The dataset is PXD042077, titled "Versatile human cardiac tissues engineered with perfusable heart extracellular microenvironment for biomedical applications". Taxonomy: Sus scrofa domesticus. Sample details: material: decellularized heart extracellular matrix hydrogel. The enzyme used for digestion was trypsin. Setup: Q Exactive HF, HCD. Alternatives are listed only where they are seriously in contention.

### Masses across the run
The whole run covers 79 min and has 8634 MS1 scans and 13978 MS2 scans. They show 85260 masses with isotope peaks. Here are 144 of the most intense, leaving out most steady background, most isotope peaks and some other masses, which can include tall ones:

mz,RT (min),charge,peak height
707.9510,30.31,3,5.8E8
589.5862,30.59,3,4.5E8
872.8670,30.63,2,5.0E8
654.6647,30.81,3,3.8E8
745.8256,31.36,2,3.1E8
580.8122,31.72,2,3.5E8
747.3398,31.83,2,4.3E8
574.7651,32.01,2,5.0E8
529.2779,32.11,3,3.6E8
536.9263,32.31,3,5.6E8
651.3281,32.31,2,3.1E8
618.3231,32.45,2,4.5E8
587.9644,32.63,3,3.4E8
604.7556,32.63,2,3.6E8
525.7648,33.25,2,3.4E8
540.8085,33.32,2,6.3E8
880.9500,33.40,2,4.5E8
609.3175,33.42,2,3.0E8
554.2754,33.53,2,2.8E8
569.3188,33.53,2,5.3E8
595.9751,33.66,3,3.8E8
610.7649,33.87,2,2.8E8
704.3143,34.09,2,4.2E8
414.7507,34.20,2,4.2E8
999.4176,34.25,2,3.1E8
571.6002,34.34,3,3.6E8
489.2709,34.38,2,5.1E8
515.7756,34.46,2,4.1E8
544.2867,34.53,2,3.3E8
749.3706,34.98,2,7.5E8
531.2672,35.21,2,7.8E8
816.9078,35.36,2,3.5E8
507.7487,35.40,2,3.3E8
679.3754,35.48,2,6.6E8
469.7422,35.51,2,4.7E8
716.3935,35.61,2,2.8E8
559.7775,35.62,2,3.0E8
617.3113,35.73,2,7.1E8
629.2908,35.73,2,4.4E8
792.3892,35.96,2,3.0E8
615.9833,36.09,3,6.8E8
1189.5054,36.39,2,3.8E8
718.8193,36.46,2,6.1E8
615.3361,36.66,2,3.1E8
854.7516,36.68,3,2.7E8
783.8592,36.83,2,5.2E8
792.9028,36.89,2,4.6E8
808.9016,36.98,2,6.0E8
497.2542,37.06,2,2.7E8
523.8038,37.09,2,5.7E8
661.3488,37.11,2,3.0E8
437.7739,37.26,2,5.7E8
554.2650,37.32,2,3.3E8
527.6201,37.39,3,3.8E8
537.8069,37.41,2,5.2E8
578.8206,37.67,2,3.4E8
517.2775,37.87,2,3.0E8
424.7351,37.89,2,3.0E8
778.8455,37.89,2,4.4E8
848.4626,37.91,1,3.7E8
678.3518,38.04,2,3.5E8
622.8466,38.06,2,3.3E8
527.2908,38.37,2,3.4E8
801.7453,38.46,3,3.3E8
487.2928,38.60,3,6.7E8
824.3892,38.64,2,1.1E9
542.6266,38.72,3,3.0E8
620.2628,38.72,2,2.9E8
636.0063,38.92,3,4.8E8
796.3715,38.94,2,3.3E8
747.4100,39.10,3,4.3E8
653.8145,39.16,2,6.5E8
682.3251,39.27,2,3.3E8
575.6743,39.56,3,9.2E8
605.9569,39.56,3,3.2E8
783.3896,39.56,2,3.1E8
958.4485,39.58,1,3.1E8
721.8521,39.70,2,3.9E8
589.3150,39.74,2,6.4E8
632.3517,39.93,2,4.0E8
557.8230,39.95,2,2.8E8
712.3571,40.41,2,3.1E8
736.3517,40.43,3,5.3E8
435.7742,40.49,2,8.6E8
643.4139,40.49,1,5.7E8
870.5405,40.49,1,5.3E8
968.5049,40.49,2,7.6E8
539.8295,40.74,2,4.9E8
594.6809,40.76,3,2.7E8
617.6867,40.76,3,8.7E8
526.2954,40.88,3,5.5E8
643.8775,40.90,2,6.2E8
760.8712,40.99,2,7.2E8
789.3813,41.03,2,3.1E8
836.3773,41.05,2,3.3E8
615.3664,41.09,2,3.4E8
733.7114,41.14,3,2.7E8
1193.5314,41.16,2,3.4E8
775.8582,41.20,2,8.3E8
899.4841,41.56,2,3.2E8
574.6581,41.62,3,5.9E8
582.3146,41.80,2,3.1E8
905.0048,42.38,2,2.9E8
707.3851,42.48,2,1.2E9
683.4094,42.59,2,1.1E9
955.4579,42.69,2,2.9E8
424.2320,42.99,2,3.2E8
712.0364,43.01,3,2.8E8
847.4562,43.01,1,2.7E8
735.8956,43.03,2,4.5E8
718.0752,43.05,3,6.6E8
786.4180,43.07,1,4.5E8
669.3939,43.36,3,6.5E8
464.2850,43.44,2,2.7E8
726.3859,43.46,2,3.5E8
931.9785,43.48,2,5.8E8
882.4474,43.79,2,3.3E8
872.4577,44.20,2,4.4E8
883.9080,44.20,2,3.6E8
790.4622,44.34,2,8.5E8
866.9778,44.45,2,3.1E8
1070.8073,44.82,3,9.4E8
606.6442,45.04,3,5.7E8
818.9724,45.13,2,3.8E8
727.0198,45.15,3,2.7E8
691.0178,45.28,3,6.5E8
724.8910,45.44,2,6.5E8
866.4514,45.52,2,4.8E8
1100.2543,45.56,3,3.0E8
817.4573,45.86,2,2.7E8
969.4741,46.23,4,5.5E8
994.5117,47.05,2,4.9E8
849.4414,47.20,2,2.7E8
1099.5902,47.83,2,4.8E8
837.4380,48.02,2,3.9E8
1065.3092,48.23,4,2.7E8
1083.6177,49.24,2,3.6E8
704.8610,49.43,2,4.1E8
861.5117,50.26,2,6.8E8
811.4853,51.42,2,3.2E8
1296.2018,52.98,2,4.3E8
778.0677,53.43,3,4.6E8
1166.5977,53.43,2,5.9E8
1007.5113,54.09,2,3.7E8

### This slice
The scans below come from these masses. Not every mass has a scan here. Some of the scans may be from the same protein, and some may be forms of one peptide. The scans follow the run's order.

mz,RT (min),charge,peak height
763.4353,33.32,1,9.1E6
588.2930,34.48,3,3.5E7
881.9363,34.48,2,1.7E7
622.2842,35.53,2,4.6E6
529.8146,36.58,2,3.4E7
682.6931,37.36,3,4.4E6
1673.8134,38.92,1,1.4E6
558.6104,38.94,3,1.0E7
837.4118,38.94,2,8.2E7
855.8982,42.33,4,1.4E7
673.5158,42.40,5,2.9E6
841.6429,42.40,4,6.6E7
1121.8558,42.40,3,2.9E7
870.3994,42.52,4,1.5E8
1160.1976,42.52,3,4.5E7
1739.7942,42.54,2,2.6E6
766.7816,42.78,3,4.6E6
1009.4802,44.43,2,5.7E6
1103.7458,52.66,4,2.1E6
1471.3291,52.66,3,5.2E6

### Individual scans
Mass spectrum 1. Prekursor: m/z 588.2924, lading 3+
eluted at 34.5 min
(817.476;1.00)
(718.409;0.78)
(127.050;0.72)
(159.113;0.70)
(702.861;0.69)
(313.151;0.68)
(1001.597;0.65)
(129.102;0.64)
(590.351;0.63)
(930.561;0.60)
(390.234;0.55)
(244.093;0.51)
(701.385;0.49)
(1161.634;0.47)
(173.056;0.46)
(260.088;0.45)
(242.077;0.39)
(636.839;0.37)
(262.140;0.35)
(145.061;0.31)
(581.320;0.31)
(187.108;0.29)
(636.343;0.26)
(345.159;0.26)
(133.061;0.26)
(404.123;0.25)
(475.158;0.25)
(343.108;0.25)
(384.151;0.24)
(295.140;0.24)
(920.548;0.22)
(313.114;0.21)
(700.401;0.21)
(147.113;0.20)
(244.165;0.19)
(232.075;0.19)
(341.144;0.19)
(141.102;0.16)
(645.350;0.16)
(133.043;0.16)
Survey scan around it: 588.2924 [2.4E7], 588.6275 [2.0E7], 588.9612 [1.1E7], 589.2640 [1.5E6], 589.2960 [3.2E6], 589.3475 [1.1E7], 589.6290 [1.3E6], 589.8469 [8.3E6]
Annotation:
mz,ion
129.102,y1-H2O
133.043,imm. C(cam)
145.061,a2
147.113,y1
173.056,b2
187.108,y3-NH3++
232.075,internal C(+57.02)A
242.077,b3-H2O
244.093,internal DQ
260.088,b3
262.140,y2
341.144,b4-H2O
345.159,internal C(+57.02)AL
390.234,y3
404.123,internal DQC(+57.02)
475.158,internal DQC(+57.02)A
581.320,y10++
590.351,y5
636.343,y11-H2O++
636.839,y11-NH3++
645.350,y11++
700.401,y6-H2O
701.385,y6-NH3
702.861,y12++
718.409,y6
817.476,y7
930.561,y8
1001.597,y9
1161.634,y10
Likeliest peptide: GDSVDQC(+57.02)ALVQSIKDK
Conf.: 99%
From: Collagen alpha-3(VI) chain (COL6A3, A0A8D0XST9)

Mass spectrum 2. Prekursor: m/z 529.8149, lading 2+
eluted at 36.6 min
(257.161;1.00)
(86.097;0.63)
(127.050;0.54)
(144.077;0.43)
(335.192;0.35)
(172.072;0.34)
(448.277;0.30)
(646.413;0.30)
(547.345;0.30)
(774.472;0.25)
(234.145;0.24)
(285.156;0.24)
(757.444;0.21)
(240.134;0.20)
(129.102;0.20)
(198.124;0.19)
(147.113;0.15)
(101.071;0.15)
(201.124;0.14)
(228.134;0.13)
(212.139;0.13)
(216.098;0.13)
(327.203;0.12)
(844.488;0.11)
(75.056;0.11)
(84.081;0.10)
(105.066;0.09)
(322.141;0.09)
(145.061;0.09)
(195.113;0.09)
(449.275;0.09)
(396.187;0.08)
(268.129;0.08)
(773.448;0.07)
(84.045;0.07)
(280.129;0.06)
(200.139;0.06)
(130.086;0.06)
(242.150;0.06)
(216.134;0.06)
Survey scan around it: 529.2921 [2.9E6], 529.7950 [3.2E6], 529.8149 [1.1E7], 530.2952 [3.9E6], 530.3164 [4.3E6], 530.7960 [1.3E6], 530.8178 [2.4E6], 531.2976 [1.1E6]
Annotation:
mz,ion
84.045,imm. Q-NH3
84.081,imm. K-NH3
86.097,imm. L/I
101.071,imm. Q
129.102,y1-H2O
130.086,y1-NH3
144.077,a1
147.113,y1
172.072,b1
200.139,internal QV-CO
216.134,y2-H2O
228.134,internal QV
234.145,y2
242.150,internal LQ
257.161,a2
268.129,b2-NH3
285.156,b2
327.203,internal QVV
335.192,y3
396.187,b3-NH3
448.277,y4
547.345,y5
646.413,y6
757.444,y7-NH3
774.472,y7
Likeliest peptide: (+57.02)-NLQVVLTSK
Conf.: 80%
From: Collagen alpha-3(VI) chain (COL6A3, A0A8D0XST9), if the peptide is right

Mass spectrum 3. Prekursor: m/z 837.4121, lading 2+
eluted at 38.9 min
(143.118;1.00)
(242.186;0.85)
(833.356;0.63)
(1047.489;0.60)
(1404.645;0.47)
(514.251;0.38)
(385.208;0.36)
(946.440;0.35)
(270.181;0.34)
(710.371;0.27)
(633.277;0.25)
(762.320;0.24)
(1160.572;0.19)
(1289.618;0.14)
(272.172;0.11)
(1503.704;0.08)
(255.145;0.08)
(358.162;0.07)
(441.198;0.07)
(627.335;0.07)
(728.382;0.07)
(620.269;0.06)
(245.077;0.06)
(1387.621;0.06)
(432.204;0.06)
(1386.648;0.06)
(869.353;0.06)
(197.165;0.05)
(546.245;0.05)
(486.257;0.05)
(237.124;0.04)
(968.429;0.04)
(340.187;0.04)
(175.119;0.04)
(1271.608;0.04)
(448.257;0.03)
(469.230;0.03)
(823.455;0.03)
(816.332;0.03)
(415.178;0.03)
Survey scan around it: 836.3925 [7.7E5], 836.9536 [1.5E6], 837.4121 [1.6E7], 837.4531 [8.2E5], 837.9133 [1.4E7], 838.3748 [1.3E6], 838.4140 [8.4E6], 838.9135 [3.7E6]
Annotation:
mz,ion
143.118,a1
175.119,y1
242.186,a2
245.077,internal DE
255.145,y2-NH3
270.181,b2
272.172,y2
358.162,internal DEL
385.208,b3
415.178,y3-NH3
432.204,y3
486.257,a4
514.251,b4
546.245,y4
627.335,b5
633.277,y5
710.371,b6-H2O
728.382,b6
762.320,y6
816.332,y7-NH3
823.455,b7-H2O
833.356,y7
946.440,y8
1047.489,y9
1160.572,y10
1271.608,y11-H2O
1289.618,y11
1387.621,y12-NH3
1404.645,y12
1503.704,y13
Likeliest peptide: (+57.02)-IVDELTIAESNC(+57.02)PR
Conf.: 85%
From: Collagen alpha-3(VI) chain (COL6A3, A0A8D0XST9)

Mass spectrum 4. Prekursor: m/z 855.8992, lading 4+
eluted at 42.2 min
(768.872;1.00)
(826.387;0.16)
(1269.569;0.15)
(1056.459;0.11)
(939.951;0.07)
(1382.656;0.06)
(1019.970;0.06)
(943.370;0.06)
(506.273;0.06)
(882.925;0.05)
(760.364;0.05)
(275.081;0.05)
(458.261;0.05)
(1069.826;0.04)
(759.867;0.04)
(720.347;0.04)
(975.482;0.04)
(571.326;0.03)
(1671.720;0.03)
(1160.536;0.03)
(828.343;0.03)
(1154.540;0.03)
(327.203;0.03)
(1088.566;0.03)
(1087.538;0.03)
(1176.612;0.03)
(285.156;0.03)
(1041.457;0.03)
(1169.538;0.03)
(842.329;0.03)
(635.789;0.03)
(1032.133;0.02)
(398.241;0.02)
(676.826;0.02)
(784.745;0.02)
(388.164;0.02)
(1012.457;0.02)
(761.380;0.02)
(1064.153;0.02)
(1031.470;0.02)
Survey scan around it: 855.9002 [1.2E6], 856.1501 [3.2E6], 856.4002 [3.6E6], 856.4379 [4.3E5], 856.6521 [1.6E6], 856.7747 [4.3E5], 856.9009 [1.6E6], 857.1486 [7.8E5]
Annotation:
mz,ion
275.081,internal C(+57.02)N
327.203,b3
388.164,internal IC(+57.02)N
506.273,y4
676.826,y11++
720.347,y12++
759.867,y13-H2O++
760.364,y13-NH3++
768.872,y13++
826.387,y14++
882.925,y15++
939.951,y16++
975.482,y8-NH3
1019.970,y17++
1032.133,y25+++
1041.457,b8
1069.826,y26+++
1088.566,y9-NH3
1154.540,b9
1269.569,b10
1382.656,b11
Likeliest peptide: NVLTC(+57.02)H(+57.02)VC(+57.02)LDIC(+57.02)NIDPSC(+57.02)SLGSWRPSFR
Conf.: 30%
Other possibilities: (+57.02)-NVLTC(+57.02)HVC(+57.02)LDIC(+57.02)NIDPSC(+57.02)SLGSWRPSFR 10%
The fragments leave the site open.
From: Collagen alpha-3(VI) chain (COL6A3, A0A8D0XST9), if the peptide is right

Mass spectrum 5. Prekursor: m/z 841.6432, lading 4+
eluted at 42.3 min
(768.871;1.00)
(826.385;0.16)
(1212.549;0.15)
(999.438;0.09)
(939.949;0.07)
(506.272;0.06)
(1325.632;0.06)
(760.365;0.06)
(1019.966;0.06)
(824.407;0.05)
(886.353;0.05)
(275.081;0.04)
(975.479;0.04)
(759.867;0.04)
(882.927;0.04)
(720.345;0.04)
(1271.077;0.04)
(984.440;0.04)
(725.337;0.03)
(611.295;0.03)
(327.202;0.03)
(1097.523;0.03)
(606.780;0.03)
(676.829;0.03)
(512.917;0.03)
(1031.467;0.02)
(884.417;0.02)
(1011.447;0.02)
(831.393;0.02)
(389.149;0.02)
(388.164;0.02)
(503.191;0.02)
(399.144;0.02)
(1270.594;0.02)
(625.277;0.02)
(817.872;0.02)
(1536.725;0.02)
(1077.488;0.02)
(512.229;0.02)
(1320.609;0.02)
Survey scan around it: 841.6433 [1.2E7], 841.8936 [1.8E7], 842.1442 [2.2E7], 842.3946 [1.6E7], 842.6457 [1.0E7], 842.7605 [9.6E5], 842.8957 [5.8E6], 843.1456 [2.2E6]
Annotation:
mz,ion
275.081,internal C(+57.02)N
327.202,b3
388.164,internal IC(+57.02)N
389.149,internal C(+57.02)LD
399.144,internal TC(+57.02)H
503.191,internal DIC(+57.02)N
506.272,y4
512.229,internal LTC(+57.02)H
512.917,y13+++
606.780,b10++
676.829,y11++
720.345,y12++
725.337,b6
759.867,y13-H2O++
760.365,y13-NH3++
768.871,y13++
817.872,y14-NH3++
824.407,b7
826.385,y14++
882.927,y15++
939.949,y16++
975.479,y8-NH3
984.440,b8
1011.447,y17-NH3++
1019.966,y17++
1097.523,b9
1212.549,b10
1325.632,b11
1536.725,y13
Likeliest peptide: NVLTC(+57.02)HVC(+57.02)LDIC(+57.02)NIDPSC(+57.02)SLGSWRPSFR
Conf.: 99%
From: Collagen alpha-3(VI) chain (COL6A3, A0A8D0XST9)

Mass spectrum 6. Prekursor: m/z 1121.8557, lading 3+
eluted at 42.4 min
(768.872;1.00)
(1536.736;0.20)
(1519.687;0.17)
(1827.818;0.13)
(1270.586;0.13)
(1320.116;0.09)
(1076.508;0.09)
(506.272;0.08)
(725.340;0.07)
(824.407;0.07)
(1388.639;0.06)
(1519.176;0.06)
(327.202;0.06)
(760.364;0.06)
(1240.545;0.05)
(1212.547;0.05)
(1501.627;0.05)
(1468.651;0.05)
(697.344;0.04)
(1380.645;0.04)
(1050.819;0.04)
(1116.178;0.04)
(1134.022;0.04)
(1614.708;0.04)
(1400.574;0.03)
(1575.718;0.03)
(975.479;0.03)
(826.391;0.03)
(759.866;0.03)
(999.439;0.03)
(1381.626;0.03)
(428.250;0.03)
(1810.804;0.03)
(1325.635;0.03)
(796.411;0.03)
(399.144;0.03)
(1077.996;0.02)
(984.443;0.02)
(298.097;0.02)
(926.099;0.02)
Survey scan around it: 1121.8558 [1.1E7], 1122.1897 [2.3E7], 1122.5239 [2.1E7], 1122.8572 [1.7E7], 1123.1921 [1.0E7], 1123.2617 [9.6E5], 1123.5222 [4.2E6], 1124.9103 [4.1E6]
The same neutral mass as scan 5, in a different charge state and at about the same time. Recurring here: that scan's b7, b8, b10, b11, y4, y13, y13++ and y14++.
Annotation:
mz,ion
298.097,internal C(+57.02)H
327.202,b3
399.144,internal TC(+57.02)H
428.250,b4
506.272,y4
697.344,a6
725.340,b6
759.866,y13-H2O++
760.364,y13-NH3++
768.872,y13++
796.411,a7
824.407,b7
826.391,y14++
975.479,y8-NH3
984.443,b8
1050.819,y26+++
1076.508,y18++
1116.178,prec-NH3+++
1134.022,y19++
1212.547,b10
1270.586,y21++
1320.116,y22++
1325.635,b11
1388.639,y23++
1468.651,y24++
1519.176,y25++
1519.687,y25++ M+1
1536.736,y13
1575.718,y26++
1810.804,b15-NH3
1827.818,b15
Likeliest peptide: NVLTC(+57.02)HVC(+57.02)LDIC(+57.02)NIDPSC(+57.02)SLGSWRPSFR
Conf.: 90%
From: Collagen alpha-3(VI) chain (COL6A3, A0A8D0XST9)

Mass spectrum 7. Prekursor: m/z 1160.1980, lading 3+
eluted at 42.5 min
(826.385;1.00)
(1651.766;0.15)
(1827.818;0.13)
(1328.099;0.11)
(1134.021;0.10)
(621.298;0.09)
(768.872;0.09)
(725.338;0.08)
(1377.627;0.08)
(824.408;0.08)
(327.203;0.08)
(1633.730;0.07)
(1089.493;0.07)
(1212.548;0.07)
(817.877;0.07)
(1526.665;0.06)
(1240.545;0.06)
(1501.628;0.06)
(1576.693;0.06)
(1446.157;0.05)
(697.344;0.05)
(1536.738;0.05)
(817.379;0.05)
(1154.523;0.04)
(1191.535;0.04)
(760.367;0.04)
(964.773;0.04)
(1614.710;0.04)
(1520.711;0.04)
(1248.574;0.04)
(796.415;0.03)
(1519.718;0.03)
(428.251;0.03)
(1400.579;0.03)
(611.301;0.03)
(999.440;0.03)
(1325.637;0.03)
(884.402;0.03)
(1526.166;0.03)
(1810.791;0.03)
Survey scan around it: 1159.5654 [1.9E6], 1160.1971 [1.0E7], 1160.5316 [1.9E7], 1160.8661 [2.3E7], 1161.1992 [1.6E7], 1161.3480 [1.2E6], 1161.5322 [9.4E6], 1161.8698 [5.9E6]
Relative to scan 6, this peptide measures about 115.03 Da heavier. Shared peaks include scan 6's b3, b4, b6, b7, b10, b11 and b15. Moved by the same mass, divided by the ion's charge: that scan's y4 to 621.298 (y5 here), y13 to 1651.766 (y14 here), y13++ to 826.385 (y14++ here), y18++ to 1134.021 (y19++ here), y19++ to 1191.535 (y20++ here).
Annotation:
mz,ion
327.203,b3
428.251,b4
621.298,y5
697.344,a6
725.338,b6
760.367,y6-NH3
796.415,a7
817.379,y14-H2O++
817.877,y14-NH3++
824.408,b7
826.385,y14++
1134.021,y19++
1154.523,prec-NH3+++
1191.535,y20++
1212.548,b10
1325.637,b11
1328.099,y22++
1377.627,y23++
1446.157,y24++
1526.166,y25++
1526.665,y25++ M+1
1576.693,y26++
1651.766,y14
1810.791,b15-NH3
1827.818,b15
Likeliest peptide: NVLTC(+57.02)HVC(+57.02)LDIC(+57.02)NIDPSC(+57.02)SLGSWRPSFRD
Conf.: 90%
From: Collagen alpha-3(VI) chain (COL6A3, A0A8D0XST9)

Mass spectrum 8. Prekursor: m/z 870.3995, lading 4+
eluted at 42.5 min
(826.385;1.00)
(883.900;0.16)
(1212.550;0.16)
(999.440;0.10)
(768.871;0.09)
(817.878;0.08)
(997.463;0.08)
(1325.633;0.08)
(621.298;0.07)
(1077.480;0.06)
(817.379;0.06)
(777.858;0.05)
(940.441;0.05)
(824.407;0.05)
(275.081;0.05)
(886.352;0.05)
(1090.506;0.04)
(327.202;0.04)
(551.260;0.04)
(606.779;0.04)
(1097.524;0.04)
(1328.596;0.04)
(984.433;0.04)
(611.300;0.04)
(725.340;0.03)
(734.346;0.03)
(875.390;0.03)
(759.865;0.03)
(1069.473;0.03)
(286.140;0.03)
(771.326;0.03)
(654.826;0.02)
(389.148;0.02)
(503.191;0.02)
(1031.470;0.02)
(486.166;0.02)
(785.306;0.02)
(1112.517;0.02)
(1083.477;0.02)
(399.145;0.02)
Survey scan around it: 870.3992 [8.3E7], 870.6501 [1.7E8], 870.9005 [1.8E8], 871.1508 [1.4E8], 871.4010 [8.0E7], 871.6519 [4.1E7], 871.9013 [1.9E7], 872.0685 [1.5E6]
Same neutral mass as scan 7, at another charge and at about the same time. Shared peaks include that scan's b3, b6, b7, b10, b11, y5 and y14++.
Annotation:
mz,ion
275.081,internal C(+57.02)N
327.202,b3
389.148,internal C(+57.02)LD
399.145,internal TC(+57.02)H
503.191,internal DIC(+57.02)N
551.260,y14+++
606.779,b10++
621.298,y5
725.340,b6
734.346,y12++
777.858,y13++
817.379,y14-H2O++
817.878,y14-NH3++
824.407,b7
826.385,y14++
875.390,y15-NH3++
883.900,y15++
940.441,y16++
984.433,b8
997.463,y17++
1077.480,y18++
1090.506,y9-NH3
1097.524,b9
1212.550,b10
1325.633,b11
Likeliest peptide: NVLTC(+57.02)HVC(+57.02)LDIC(+57.02)NIDPSC(+57.02)SLGSWRPSFRD
Conf.: 99%
From: Collagen alpha-3(VI) chain (COL6A3, A0A8D0XST9)

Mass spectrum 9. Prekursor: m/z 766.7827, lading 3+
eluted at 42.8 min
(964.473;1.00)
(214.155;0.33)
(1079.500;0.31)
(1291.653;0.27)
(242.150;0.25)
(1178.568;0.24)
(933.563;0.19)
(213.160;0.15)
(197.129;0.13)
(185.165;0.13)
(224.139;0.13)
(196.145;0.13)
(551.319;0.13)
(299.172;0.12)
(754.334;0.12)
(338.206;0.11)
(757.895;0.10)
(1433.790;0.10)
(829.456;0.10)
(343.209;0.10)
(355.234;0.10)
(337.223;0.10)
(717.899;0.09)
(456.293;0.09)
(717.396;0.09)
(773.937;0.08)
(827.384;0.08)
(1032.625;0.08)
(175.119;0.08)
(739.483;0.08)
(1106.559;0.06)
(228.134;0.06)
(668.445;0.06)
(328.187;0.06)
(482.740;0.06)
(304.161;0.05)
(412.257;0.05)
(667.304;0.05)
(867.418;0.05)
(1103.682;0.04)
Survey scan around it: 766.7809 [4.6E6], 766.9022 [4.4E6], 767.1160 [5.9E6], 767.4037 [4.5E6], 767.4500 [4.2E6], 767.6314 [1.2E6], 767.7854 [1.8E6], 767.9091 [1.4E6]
Annotation:
mz,ion
175.119,y1
185.165,a2
213.160,b2
228.134,internal AVG
299.172,internal INA
343.209,y3
355.234,internal LQI
412.257,internal LINA
456.293,y4
668.445,y6
717.396,y14++
717.899,y14++ M+1
739.483,y7
773.937,y15++
829.456,y16-NH3++
933.563,y9
1032.625,y10
1433.790,y14
Likeliest peptide: VLINALQIN(+0.98)NTAVGHALVLPAR
Conf.: 50%
Other possibilities: VLINALQINN(+0.98)TAVGHALVLPAR 45%
The fragments leave the site open.
From: Collagen alpha-3(VI) chain (COL6A3, A0A8D0XST9)

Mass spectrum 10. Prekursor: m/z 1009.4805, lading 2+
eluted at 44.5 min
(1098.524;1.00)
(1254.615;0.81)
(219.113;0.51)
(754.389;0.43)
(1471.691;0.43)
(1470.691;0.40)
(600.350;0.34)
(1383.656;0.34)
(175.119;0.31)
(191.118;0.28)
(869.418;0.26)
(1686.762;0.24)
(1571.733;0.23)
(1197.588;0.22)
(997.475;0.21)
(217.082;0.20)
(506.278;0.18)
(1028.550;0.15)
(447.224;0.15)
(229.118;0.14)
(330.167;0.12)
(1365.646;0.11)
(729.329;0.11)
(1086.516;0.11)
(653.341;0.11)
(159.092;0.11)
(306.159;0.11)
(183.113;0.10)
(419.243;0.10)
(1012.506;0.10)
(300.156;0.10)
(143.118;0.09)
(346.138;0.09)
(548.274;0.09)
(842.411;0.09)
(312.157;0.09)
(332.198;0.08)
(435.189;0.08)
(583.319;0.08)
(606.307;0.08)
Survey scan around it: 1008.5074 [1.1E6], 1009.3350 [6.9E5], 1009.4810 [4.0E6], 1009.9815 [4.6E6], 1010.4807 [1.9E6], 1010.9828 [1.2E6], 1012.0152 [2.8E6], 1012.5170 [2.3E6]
Annotation:
mz,ion
175.119,y1
191.118,a2
217.082,internal DT
219.113,b2
229.118,internal LD
300.156,internal ALD
306.159,y2
312.157,internal LDT-H2O
330.167,internal LDT
332.198,b3
419.243,y3
447.224,b4
506.278,y4
548.274,b5
653.341,y5
754.389,y6
869.418,y7
997.475,y8
1098.524,y9
1197.588,y10
1254.615,y11
1365.646,y12-H2O
1383.656,y12
1470.691,y13
1471.691,y13 M+1
1571.733,y14
1686.762,y15
Likeliest peptide: FALDTSEGVTQDTFSLMR
Conf.: 99%
From: Collagen alpha-3(VI) chain (COL6A3, A0A8D0XST9)

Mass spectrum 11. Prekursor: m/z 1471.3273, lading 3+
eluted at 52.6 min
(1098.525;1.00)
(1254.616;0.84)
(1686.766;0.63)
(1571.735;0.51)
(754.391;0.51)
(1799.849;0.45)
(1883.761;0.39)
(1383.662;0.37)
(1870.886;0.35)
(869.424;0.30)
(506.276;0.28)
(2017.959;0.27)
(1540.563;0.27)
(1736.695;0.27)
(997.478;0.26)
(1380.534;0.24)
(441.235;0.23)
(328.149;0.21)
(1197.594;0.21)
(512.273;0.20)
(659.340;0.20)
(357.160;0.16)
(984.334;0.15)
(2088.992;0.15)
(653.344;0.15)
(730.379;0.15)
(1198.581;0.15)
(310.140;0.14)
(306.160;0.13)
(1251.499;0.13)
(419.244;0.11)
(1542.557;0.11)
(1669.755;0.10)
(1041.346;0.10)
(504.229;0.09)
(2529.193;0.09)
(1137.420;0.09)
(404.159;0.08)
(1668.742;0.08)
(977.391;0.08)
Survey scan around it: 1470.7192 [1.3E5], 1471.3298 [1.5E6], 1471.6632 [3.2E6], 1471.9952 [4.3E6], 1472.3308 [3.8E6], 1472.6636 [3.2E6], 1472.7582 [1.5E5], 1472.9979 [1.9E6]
Against scan 10, the neutral mass is about 2394.01 Da heavier. The peaks in common include that scan's y7, y8, y9, y10, y11, y12, y14 and y15.
Annotation:
mz,ion
306.160,y2
310.140,internal PTE-H2O
328.149,internal PTE
357.160,internal C(+57.02)PV
404.159,b3
419.244,y3
441.235,internal PTEL
504.229,internal C(+57.02)PVF
506.276,y4
512.273,internal PTELA
653.344,y5
659.340,internal PTELAF
754.391,y6
869.424,y7
984.334,b7
997.478,y8
1098.525,y9
1197.594,y10
1251.499,b10
1254.616,y11
1380.534,b11
1383.662,y12
1540.563,b12
1571.735,y14
1668.742,y15-H2O
1669.755,y15-H2O M+1
1686.766,y15
1736.695,b14
1799.849,y16
1870.886,y17
1883.761,b15
2017.959,y18
2088.992,y19
Likeliest peptide: DKC(+57.02)PC(+57.02)C(+57.02)YGPLEC(+57.02)PVFPTELAFALDTSEGVTQDTFSLMR
Conf.: 98%
From: Collagen alpha-3(VI) chain (COL6A3, A0A8D0XST9)

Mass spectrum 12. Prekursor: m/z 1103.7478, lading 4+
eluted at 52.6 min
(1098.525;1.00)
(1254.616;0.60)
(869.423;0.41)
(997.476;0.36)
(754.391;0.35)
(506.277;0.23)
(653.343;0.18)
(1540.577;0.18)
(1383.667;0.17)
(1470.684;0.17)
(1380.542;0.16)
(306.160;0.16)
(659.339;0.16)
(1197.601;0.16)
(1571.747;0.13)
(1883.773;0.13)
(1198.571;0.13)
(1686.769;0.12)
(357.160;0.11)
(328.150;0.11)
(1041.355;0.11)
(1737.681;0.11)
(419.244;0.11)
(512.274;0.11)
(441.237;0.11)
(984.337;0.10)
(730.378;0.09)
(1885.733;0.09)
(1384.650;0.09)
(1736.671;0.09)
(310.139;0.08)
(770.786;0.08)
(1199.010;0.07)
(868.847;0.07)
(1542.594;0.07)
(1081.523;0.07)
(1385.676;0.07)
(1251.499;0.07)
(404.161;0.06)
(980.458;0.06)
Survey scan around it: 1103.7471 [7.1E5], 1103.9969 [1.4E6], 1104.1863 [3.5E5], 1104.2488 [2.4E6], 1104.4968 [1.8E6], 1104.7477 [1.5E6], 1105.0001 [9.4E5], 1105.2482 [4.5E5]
The same neutral mass as scan 11, in a different charge state and at about the same time. The peaks in common include that scan's y7, y8, y9, y10, y11, y12, y14 and y15.
Annotation:
mz,ion
306.160,y2
310.139,internal PTE-H2O
328.150,internal PTE
357.160,internal C(+57.02)PV
404.161,b3
419.244,y3
441.237,internal PTEL
506.277,y4
512.274,internal PTELA
653.343,y5
659.339,internal PTELAF
754.391,y6
770.786,b12++
868.847,b14++
869.423,y7
980.458,y8-NH3
984.337,b7
997.476,y8
1041.355,b8
1098.525,y9
1197.601,y10
1251.499,b10
1254.616,y11
1380.542,b11
1383.667,y12
1470.684,y13
1540.577,b12
1571.747,y14
1686.769,y15
1736.671,b14
1737.681,b14 M+1
1883.773,b15
Likeliest peptide: DKC(+57.02)PC(+57.02)C(+57.02)YGPLEC(+57.02)PVFPTELAFALDTSEGVTQDTFSLMR
Conf.: 99%
From: Collagen alpha-3(VI) chain (COL6A3, A0A8D0XST9)

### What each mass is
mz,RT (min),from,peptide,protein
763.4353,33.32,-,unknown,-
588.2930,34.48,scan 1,GDSVDQC(+57.02)ALVQSIKDK,COL6A3
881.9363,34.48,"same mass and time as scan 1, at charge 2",GDSVDQC(+57.02)ALVQSIKDK,COL6A3
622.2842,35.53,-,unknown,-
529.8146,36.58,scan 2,(+57.02)-NLQVVLTSK (uncertain),"COL6A3, if the peptide is right"
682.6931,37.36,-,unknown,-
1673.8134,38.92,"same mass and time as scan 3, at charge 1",(+57.02)-IVDELTIAESNC(+57.02)PR,COL6A3
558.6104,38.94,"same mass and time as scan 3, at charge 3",(+57.02)-IVDELTIAESNC(+57.02)PR,COL6A3
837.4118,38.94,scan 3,(+57.02)-IVDELTIAESNC(+57.02)PR,COL6A3
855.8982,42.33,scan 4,NVLTC(+57.02)H(+57.02)VC(+57.02)LDIC(+57.02)NIDPSC(+57.02)SLGSWRPSFR (only a guess),"COL6A3, if the peptide is right"
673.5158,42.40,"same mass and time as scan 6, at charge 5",NVLTC(+57.02)HVC(+57.02)LDIC(+57.02)NIDPSC(+57.02)SLGSWRPSFR,COL6A3
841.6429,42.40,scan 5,NVLTC(+57.02)HVC(+57.02)LDIC(+57.02)NIDPSC(+57.02)SLGSWRPSFR,COL6A3
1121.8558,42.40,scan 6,NVLTC(+57.02)HVC(+57.02)LDIC(+57.02)NIDPSC(+57.02)SLGSWRPSFR,COL6A3
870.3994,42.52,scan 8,NVLTC(+57.02)HVC(+57.02)LDIC(+57.02)NIDPSC(+57.02)SLGSWRPSFRD,COL6A3
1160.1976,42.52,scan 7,NVLTC(+57.02)HVC(+57.02)LDIC(+57.02)NIDPSC(+57.02)SLGSWRPSFRD,COL6A3
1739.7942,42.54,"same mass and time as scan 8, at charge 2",NVLTC(+57.02)HVC(+57.02)LDIC(+57.02)NIDPSC(+57.02)SLGSWRPSFRD,COL6A3
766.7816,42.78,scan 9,VLINALQIN(+0.98)NTAVGHALVLPAR (site uncertain),COL6A3
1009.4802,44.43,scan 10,FALDTSEGVTQDTFSLMR,COL6A3
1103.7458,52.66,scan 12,DKC(+57.02)PC(+57.02)C(+57.02)YGPLEC(+57.02)PVFPTELAFALDTSEGVTQDTFSLMR,COL6A3
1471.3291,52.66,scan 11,DKC(+57.02)PC(+57.02)C(+57.02)YGPLEC(+57.02)PVFPTELAFALDTSEGVTQDTFSLMR,COL6A3

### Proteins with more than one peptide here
- Scans 1, 3, 5, 6, 7, 8, 9, 10, 11 and 12: 7 peptides of Collagen alpha-3(VI) chain (COL6A3, A0A8D0XST9). These scans cover residues 2370-2421, 2427-2440, 2549-2570 and 2579-2607 of its 3191 residues. Scans 2 and 4 may belong here too.